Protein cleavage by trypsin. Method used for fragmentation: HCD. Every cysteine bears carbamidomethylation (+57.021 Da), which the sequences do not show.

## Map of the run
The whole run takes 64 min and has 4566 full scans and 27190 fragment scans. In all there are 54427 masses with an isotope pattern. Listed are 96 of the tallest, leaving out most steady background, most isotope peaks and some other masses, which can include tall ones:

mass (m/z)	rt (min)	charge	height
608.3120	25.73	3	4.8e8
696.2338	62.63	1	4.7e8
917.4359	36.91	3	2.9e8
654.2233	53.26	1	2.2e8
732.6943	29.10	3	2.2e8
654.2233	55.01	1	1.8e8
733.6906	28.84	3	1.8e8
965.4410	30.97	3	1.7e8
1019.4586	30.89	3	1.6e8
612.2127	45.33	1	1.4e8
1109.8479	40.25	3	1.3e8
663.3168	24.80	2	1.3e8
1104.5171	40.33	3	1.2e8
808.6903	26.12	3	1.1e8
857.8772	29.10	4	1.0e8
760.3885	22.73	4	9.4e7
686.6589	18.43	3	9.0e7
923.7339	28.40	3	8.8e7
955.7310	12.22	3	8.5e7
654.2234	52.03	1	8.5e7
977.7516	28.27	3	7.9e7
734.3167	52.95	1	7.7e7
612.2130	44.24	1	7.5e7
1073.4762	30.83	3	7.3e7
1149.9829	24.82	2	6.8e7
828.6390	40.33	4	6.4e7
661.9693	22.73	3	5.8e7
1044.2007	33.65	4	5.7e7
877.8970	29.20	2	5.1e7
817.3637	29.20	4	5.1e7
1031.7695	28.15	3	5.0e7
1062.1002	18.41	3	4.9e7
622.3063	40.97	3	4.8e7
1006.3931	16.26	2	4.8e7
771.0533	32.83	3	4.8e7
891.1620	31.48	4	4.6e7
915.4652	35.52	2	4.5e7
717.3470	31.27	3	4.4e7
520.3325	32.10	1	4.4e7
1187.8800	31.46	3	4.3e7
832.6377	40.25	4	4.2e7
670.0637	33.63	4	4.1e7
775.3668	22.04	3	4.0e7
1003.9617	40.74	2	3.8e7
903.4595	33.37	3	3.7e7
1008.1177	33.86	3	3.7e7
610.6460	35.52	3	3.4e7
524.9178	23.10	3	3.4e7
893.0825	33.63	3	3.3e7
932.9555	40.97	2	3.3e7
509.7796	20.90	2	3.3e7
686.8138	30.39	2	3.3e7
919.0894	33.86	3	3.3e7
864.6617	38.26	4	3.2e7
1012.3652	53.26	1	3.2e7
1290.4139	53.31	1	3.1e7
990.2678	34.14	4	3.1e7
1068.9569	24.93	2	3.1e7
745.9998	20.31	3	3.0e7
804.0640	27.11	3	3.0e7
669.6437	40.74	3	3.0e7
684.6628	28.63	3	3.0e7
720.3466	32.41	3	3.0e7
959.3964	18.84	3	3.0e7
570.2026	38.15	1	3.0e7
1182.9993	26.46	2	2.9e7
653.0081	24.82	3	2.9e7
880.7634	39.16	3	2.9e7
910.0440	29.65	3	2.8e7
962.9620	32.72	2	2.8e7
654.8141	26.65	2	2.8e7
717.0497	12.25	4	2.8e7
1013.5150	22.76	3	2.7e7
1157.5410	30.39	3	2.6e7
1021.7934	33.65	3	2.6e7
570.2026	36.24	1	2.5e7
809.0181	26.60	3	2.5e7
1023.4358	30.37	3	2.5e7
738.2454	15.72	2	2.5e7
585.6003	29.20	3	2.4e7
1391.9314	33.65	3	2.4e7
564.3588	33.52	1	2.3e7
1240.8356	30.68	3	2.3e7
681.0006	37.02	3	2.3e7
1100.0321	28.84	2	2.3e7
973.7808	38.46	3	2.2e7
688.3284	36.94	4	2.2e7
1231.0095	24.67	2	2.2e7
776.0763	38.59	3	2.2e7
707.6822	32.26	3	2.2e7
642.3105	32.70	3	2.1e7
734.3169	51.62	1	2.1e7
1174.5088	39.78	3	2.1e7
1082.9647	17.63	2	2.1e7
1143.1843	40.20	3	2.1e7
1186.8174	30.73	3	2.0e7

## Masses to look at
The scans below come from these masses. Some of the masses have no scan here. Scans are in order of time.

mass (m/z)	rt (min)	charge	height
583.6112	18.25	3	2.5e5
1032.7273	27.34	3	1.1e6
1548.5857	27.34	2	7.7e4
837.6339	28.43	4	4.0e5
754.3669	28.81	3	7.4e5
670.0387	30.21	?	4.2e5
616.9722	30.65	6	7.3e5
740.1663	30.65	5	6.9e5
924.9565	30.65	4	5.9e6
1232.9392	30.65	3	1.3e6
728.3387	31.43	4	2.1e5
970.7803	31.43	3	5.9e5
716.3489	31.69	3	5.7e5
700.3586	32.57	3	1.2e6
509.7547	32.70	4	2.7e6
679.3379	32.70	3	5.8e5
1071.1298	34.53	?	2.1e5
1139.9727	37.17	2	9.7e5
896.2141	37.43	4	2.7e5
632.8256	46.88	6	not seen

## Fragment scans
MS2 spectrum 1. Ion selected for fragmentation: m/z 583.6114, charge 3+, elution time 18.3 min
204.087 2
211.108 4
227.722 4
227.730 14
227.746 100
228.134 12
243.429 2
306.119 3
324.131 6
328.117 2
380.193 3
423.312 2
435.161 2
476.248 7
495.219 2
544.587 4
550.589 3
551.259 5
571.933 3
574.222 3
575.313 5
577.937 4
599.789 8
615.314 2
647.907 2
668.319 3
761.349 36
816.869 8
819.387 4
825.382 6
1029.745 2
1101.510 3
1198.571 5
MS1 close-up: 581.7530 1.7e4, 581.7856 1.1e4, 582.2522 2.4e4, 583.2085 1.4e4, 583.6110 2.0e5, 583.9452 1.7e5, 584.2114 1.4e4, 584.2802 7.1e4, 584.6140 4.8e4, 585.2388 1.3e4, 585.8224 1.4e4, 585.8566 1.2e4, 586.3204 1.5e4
Assignments: b2-17 (211.108), b2 (228.134), internal GEH-18 (306.119), internal GEH (324.131), internal PGPQ (380.193), y4 (476.248), internal PGPQD (495.219), y15(3+) (550.589), b5 (551.259), y5 (575.313), precursor-17(3+) (577.937), y11(2+) (599.789), y12(2+) (668.319), y14(2+) (761.349), y15-17(2+) (816.869), y7 (819.387), y15(2+) (825.382), y10 (1101.510), y11 (1198.571)
Top candidate: VQGEHPGPQDEVSNQK
Probability correct: 99%

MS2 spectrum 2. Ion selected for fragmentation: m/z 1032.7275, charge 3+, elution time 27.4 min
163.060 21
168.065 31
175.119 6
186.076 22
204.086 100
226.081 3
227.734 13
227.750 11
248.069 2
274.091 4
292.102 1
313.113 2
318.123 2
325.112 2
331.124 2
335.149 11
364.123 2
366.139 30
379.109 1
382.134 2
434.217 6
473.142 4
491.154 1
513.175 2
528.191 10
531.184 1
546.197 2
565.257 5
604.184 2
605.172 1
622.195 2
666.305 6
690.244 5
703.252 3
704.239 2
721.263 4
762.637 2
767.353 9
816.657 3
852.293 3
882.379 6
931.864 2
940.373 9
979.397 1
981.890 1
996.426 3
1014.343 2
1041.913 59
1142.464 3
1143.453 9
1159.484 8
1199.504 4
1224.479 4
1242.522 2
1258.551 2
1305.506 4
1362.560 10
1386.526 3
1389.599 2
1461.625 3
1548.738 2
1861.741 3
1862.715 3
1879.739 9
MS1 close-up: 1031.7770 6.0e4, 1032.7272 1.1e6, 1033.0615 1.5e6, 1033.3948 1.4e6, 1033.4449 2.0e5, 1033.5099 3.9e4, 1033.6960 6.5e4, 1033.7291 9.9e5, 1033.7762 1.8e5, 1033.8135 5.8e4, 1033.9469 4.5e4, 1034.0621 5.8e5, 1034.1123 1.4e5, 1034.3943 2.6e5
Assignments: ox HexNAc-2H2O (168.065), y1 (175.119), ox HexNAc-H2O (186.076), ox HexNAc (204.086), b2-18 (226.081), internal SC (248.069), b3-18 (313.113), y2-17 (318.123), b3 (331.124), y2 (335.149), ox HexHexNAc (366.139), internal SCM (379.109), y3 (434.217), b4-18 (473.142), b4 (491.154), ox Hex2HexNAc (528.191), y4 (565.257), b5-18 (604.184), b5-17 (605.172), b5 (622.195), y5 (666.305), b6-18 (703.252), b6-17 (704.239), b6 (721.263), Y2(3+) (762.637), y6 (767.353), Y3(3+) (816.657), y7 (882.379), Y0(2+) (940.373), y8-17 (979.397), y8 (996.426), Y1(2+) (1041.913), y9-17 (1142.464), Y2(2+) (1143.453), y9 (1159.484), Y3(2+) (1224.479), y10 (1258.551), Y4(2+) (1305.506), Y5(2+) (1386.526), y11 (1389.599), Y0 (1879.739)
Top candidate: ENSCMVYNDTTMVCR, glycosylated (about 1216 Da of glycan, composition uncertain)
Probability correct: 90%

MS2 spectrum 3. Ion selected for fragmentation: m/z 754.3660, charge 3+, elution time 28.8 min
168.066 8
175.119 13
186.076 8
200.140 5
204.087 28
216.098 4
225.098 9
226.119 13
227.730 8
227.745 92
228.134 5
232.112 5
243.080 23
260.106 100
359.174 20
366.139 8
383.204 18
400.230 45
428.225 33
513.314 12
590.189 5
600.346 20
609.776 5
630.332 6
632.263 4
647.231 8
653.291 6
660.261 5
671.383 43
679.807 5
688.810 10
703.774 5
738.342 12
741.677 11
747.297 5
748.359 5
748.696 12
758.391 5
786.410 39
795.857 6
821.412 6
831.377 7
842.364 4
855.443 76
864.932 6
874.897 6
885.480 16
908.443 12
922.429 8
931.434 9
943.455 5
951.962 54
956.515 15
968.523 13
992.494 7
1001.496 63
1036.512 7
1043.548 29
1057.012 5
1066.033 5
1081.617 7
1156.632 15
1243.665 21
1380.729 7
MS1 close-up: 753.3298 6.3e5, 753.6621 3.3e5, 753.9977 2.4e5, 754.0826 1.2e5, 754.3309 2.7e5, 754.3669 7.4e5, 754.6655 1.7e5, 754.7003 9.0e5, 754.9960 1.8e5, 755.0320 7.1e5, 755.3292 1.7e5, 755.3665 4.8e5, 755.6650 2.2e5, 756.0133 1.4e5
Assignments: y1 (175.119), internal QV-28 (200.140), internal SH (225.098), internal PQ (226.119), internal QV (228.134), a2 (232.112), b2-17 (243.080), b2 (260.106), b3 (359.174), y3-17 (383.204), y3 (400.230), y4 (513.314), y5 (600.346), b12(2+) (609.776), b13(2+) (653.291), y6 (671.383), b14-18(2+) (679.807), b14(2+) (688.810), b15(2+) (738.342), precursor-18(3+) (748.359), precursor-17(3+) (748.696), y7 (786.410), b16(2+) (795.857), y16(2+) (821.412), b17(2+) (831.377), y17(2+) (864.932), b18(2+) (874.897), y8 (885.480), y18(2+) (908.443), b19-18(2+) (922.429), b19(2+) (931.434), y19-17(2+) (943.455), y19(2+) (951.962), y9 (956.515), y20-18(2+) (992.494), y20(2+) (1001.496), y10 (1043.548), y21-17(2+) (1057.012), y11 (1156.632), y12 (1243.665), y13 (1380.729)
Top candidate: MQVSSSSSSHSLSAVDASLPQR
Probability correct: 99%

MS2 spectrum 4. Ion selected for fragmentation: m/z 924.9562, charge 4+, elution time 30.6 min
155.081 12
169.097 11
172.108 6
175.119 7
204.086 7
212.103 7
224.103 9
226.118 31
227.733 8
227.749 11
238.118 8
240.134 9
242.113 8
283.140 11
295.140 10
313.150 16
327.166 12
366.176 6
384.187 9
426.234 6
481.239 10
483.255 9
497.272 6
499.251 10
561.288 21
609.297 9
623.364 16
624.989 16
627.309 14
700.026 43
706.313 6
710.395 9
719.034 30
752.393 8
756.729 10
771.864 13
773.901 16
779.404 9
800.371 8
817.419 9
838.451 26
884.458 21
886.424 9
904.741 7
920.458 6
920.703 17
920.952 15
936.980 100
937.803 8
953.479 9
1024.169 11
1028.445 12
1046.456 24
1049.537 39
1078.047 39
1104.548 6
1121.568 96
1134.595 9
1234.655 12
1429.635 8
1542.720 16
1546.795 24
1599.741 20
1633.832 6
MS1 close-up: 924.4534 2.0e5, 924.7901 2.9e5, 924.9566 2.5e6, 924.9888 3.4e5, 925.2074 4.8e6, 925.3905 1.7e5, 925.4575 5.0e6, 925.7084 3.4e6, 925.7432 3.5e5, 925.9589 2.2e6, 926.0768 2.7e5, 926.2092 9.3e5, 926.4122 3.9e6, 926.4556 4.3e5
Assignments: internal PG (155.081), internal PA (169.097), y1 (175.119), b3-18 (224.103), internal PQ (226.118), internal PAA (240.134), b3 (242.113), internal GPQ (283.140), internal PSQ-18 (295.140), internal PSQ (313.150), internal PAAS (327.166), internal PGTQ (384.187), internal PSQL (426.234), b6-18 (481.239), internal PGSIQ (483.255), internal PGTQL (497.272), b6 (499.251), y10(2+) (561.288), b7-18 (609.297), y5 (623.364), y18(3+) (624.989), b7 (627.309), y20(3+) (700.026), y6 (710.395), y21(3+) (719.034), y22(3+) (756.729), y14(2+) (773.901), y15(2+) (817.419), y7 (838.451), y26(3+) (884.458), b10 (886.424), precursor-18(4+) (920.458), precursor-17(4+) (920.703), precursor-17(4+) 13C (920.952), y18(2+) (936.980), y27(3+) (937.803), y8 (953.479), y30(3+) (1024.169), b11-18 (1028.445), b11 (1046.456), y20(2+) (1049.537), y21(2+) (1078.047), y32(3+) (1104.548), y10 (1121.568), y22(2+) (1134.595), y11 (1234.655), b15 (1429.635), b16 (1542.720), y14 (1546.795), b17 (1599.741), y15 (1633.832)
Top candidate: GSPGSIQGTTCPGTQLGPQPAASPSQLPADQSPHTLR
Probability correct: 98%

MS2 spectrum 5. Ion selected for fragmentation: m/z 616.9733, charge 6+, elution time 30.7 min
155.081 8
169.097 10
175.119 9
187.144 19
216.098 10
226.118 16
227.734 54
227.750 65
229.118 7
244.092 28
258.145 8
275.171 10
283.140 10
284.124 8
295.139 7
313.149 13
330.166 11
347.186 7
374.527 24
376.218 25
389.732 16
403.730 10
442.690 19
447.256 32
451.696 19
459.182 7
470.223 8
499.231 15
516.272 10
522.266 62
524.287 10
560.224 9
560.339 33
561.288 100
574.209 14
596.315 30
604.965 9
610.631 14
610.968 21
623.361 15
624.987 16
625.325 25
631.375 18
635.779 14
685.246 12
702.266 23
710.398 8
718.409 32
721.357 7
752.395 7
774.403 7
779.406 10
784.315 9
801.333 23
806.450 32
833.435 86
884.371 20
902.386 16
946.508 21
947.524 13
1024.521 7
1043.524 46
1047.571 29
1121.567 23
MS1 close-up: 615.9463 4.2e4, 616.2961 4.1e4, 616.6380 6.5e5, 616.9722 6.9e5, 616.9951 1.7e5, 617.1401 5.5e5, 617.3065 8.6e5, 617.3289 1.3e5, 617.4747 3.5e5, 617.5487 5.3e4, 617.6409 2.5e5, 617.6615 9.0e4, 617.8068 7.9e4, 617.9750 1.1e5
The same neutral mass as scan 4, in a different charge state and at about the same time. Shared peaks include scan 4's y1, y5, y6, y10, y10(2+) and y18(3+).
Assignments: y1 (175.119), y6-17(2+) (347.186), y10(3+) (374.527), y14(3+) (516.272), y10(2+) (561.288), y5 (623.361), y18(3+) (624.987), y18(3+) 13C (625.325), y6 (710.398), y9 (1024.521), y10 (1121.567)
Top candidate: GSPGSIQGTTCPGTQLGPQPAASPSQLPADQSPHTLR
Probability correct: 60%

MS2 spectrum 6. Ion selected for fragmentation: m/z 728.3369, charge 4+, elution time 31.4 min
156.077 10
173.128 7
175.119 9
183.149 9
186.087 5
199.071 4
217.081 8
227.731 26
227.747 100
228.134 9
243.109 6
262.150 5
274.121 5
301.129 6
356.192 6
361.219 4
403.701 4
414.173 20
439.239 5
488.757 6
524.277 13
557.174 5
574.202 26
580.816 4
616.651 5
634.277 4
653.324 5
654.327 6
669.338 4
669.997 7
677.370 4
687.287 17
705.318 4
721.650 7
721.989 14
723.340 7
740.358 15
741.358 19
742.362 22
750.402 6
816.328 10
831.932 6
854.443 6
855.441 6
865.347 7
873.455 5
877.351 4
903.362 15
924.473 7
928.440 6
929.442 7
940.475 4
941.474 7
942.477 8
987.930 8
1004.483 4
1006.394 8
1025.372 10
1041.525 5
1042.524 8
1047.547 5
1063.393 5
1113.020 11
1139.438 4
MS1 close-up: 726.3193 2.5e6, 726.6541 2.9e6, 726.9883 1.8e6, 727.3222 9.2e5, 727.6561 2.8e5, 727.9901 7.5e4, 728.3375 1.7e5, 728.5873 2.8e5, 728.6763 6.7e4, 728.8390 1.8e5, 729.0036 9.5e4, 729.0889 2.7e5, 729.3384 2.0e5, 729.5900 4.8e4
Assignments: y1 (156.077), b2 (228.134), b3 (356.192), y4 (414.173), y5-17 (557.174), y5 (574.202), y6 (687.287), b14(2+) (750.402), y7 (816.328), b15(2+) (831.932), y8 (903.362), b17(2+) (924.473), b18(2+) (1004.483), y9 (1063.393)
Top candidate: LNQATVTSNRPGLFYGQCSEICGSNH
Probability correct: 90%

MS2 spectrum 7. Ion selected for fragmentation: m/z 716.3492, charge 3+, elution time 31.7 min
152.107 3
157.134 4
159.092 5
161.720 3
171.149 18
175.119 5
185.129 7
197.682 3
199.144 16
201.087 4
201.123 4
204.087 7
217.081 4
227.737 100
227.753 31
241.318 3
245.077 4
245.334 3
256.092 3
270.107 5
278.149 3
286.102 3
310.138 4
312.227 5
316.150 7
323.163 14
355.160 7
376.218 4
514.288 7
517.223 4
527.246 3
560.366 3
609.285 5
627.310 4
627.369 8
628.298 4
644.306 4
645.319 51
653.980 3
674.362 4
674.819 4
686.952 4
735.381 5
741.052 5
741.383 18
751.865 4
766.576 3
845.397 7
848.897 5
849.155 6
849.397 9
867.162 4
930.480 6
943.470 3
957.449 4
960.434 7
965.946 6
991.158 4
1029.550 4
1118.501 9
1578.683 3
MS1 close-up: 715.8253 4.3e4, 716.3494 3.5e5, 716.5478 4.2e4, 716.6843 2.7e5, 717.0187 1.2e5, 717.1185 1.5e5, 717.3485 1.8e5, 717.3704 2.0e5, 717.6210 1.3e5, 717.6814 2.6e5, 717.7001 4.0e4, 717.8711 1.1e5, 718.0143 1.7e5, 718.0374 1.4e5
Assignments: a2 (171.149), b2 (199.144), internal PGD (270.107), b3 (312.227), internal ISD (316.150), y6(2+) (323.163), internal EAPG (355.160), y3 (376.218), b5 (514.288), y12(2+) (609.285), y6-18 (627.310), b6 (627.369), y6-17 (628.298), y6 (645.319), y8 (845.397), b9 (930.480), y9 (960.434), y19-18(2+) (965.946), b10 (1029.550), y11 (1118.501)
Top candidate: VVISDISSEVGTDEAPGDTQK
Probability correct: 99%

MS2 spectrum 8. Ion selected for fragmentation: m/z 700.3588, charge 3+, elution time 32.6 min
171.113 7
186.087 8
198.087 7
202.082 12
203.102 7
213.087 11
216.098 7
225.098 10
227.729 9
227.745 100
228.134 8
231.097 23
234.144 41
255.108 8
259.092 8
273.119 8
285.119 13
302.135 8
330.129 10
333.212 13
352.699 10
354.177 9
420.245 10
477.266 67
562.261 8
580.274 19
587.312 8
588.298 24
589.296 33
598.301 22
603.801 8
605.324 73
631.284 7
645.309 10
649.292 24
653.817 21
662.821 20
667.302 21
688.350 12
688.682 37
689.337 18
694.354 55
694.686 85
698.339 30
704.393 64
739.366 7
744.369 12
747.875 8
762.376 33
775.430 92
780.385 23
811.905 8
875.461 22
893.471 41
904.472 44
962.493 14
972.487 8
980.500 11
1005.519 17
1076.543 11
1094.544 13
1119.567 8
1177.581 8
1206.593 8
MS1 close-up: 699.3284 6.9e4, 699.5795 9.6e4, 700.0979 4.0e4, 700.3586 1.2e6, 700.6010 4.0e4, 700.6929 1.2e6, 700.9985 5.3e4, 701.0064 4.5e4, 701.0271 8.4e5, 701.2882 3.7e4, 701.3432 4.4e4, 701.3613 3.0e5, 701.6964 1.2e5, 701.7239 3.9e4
Assignments: internal AV (171.113), internal QG (186.087), internal NT-18 (198.087), internal SN (202.082), internal NT (216.098), internal HS (225.098), internal VQ (228.134), a2 (231.097), y2 (234.144), internal QGS-18 (255.108), b2 (259.092), internal QGS (273.119), a3 (302.135), b3 (330.129), y3 (333.212), y7(2+) (352.699), y4 (420.245), y5 (477.266), b5-18 (562.261), b5 (580.274), y6-18 (587.312), y6-17 (588.298), b11-18(2+) (589.296), b11(2+) (598.301), y12(2+) (603.801), y6 (605.324), b6-18 (649.292), b12-18(2+) (653.817), b12(2+) (662.821), b6 (667.302), b13-18(2+) (689.337), precursor-18(3+) (694.354), precursor-17(3+) (694.686), b13(2+) (698.339), y7 (704.393), b14-17(2+) (739.366), b14(2+) (747.875), b7-18 (762.376), y8 (775.430), b7 (780.385), b15(2+) (811.905), b8-18 (875.461), b8 (893.471), y9 (904.472), b9-18 (962.493), b9 (980.500), y10 (1005.519), b10-18 (1076.543), b10 (1094.544), y11 (1119.567), b11-18 (1177.581), y12 (1206.593)
Top candidate: EEALHSIISNTEAVQGSVSK
Probability correct: 99%

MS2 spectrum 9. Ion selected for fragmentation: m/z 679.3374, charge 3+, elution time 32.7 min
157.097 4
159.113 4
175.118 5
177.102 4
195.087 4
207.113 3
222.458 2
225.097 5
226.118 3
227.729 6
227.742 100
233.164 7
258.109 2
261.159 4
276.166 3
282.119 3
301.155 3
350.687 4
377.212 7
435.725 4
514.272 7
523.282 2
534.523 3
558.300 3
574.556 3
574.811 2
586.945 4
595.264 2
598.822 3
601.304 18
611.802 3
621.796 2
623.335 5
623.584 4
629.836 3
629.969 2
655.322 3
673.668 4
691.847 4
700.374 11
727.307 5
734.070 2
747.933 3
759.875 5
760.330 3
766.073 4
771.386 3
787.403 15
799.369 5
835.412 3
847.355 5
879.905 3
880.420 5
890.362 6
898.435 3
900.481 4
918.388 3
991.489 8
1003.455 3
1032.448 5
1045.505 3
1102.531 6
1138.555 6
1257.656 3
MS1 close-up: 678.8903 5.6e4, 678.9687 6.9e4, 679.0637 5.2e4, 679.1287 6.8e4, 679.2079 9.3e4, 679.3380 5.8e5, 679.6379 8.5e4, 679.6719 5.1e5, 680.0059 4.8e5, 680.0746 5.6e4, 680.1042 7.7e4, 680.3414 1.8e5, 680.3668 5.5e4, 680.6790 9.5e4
Assignments: y1 (175.118), a2 (233.164), b2 (261.159), y2 (276.166), internal HGS (282.119), y5(2+) (301.155), y6(2+) (350.687), y3 (377.212), y4 (514.272), y5 (601.304), b5 (655.322), precursor-17(3+) (673.668), y6 (700.374), y14(2+) (759.875), y7 (787.403), b7 (799.369), y16-17(2+) (879.905), b8-18 (880.420), b8 (898.435), y9 (991.489), b9 (1045.505), b10 (1102.531), y10 (1138.555)
Top candidate: LFQEHGSVFGFSVSHTTR
Probability correct: 99%

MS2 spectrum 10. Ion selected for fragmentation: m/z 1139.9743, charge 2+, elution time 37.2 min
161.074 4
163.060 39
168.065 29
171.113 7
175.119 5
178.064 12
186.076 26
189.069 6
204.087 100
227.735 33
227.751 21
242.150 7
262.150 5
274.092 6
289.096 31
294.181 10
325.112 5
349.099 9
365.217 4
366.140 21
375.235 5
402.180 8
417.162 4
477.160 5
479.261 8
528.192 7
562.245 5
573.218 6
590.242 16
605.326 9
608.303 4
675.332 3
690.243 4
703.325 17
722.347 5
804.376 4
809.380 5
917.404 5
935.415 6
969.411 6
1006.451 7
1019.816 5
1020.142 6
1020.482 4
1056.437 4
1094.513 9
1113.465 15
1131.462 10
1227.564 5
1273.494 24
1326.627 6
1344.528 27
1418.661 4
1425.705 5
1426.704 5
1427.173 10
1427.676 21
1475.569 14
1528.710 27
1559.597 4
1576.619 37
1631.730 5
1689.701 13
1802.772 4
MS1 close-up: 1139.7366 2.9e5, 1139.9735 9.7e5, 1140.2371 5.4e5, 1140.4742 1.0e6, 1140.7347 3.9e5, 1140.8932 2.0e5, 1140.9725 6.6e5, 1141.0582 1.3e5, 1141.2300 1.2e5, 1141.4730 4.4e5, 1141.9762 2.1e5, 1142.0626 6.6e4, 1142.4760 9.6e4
Assignments: a2 (161.074), b2 (189.069), internal ACG (289.096), y2 (294.181), b3 (349.099), y3 (365.217), internal CQL (402.180), b4 (477.160), y4 (479.261), a5 (562.245), b5-17 (573.218), b5 (590.242), y5 (608.303), a6 (675.332), b6 (703.325), y6 (722.347), b7 (804.376), y7 (809.380), b8-18 (917.404), b8 (935.415), y8 (969.411), b9 (1006.451), y9 (1056.437), y10 (1113.465), precursor-17(2+) (1131.462), y11 (1273.494), y12 (1344.528), y13 (1475.569), y14-17 (1559.597), y14 (1576.619), y15 (1689.701), y16 (1802.772)
Top candidate: GMCQLITMACGSCSNENAFK
Probability correct: 99%

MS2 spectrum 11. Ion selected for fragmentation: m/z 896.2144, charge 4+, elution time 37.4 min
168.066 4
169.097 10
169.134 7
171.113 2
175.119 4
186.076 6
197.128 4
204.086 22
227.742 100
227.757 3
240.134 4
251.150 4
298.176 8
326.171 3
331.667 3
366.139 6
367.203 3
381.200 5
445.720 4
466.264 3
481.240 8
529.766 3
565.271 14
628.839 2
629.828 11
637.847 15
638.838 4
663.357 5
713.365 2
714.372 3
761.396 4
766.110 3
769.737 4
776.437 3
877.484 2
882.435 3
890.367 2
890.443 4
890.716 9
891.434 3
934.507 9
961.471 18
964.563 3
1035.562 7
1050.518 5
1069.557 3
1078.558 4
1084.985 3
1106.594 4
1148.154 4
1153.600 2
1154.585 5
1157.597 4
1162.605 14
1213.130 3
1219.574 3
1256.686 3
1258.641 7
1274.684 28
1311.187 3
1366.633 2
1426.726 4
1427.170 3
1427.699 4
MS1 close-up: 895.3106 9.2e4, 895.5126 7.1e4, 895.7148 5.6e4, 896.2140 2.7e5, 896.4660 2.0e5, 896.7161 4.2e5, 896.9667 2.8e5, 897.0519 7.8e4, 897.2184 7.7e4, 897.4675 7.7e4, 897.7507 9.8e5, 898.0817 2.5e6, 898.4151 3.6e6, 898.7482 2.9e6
Assignments: internal AP (169.097), internal PV-28 (169.134), internal GL (171.113), y1 (175.119), internal PV (197.128), internal AAP (240.134), b2 (251.150), internal PVT (298.176), internal PVE (326.171), b6(2+) (331.667), b7(2+) (381.200), b8(2+) (445.720), internal PVTPA (466.264), b9(2+) (481.240), b10(2+) (529.766), b5 (565.271), y13-18(2+) (628.839), b12(2+) (629.828), y13(2+) (637.847), y6 (663.357), b7 (761.396), y7 (776.437), y8 (877.484), b8 (890.443), y9 (934.507), b9 (961.471), y10 (1035.562), y22-18(2+) (1069.557), y22(2+) (1078.558), y11 (1106.594), y24-18(2+) (1153.600), b23(2+) (1154.585), b11 (1157.597), y24(2+) (1162.605), y25(2+) (1213.130), y13-18 (1256.686), b12 (1258.641), y13 (1274.684), y27(2+) (1311.187), b14 (1426.726)
Top candidate: HLEGQPVEAPVTPAPSQQGLEAAPAATGTLNFGGIR
Probability correct: 99%

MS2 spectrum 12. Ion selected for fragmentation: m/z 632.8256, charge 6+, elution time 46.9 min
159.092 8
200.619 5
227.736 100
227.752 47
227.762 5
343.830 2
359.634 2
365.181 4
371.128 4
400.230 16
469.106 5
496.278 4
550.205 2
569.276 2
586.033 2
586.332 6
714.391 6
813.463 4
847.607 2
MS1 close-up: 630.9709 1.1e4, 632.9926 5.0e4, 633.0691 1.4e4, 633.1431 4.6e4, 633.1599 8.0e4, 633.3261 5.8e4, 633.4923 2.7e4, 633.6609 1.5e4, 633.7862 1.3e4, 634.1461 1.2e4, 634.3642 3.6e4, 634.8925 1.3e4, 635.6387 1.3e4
Assignments: imm W (159.092), y4(2+) (200.619), y4 (400.230), b5-18 (496.278), y6 (586.332), y7 (714.391), y8 (813.463)
Top candidate: EALSIIGDINTTTVSTPMPPPVDDSWLQVQSVPAGR
Probability correct: 60%

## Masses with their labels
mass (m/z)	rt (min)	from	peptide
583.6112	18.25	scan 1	VQGEHPGPQDEVSNQK
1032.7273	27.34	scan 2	ENSCMVYNDTTMVCR with an N-glycan of about 1216 Da, composition not settled
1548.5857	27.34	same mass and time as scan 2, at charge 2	ENSCMVYNDTTMVCR plus an N-glycan near 1216 Da; its composition is open
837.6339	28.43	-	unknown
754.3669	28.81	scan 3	MQVSSSSSSHSLSAVDASLPQR
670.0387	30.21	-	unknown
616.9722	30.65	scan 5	GSPGSIQGTTCPGTQLGPQPAASPSQLPADQSPHTLR (uncertain)
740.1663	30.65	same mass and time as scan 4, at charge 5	GSPGSIQGTTCPGTQLGPQPAASPSQLPADQSPHTLR
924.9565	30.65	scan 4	GSPGSIQGTTCPGTQLGPQPAASPSQLPADQSPHTLR
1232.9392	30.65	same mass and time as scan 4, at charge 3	GSPGSIQGTTCPGTQLGPQPAASPSQLPADQSPHTLR
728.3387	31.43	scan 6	LNQATVTSNRPGLFYGQCSEICGSNH
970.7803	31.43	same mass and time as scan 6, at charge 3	LNQATVTSNRPGLFYGQCSEICGSNH
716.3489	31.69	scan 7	VVISDISSEVGTDEAPGDTQK
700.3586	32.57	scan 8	EEALHSIISNTEAVQGSVSK
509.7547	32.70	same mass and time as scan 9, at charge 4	LFQEHGSVFGFSVSHTTR
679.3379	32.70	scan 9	LFQEHGSVFGFSVSHTTR
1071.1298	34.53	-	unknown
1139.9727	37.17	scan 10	GMCQLITMACGSCSNENAFK
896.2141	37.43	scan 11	HLEGQPVEAPVTPAPSQQGLEAAPAATGTLNFGGIR
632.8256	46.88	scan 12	EALSIIGDINTTTVSTPMPPPVDDSWLQVQSVPAGR (uncertain)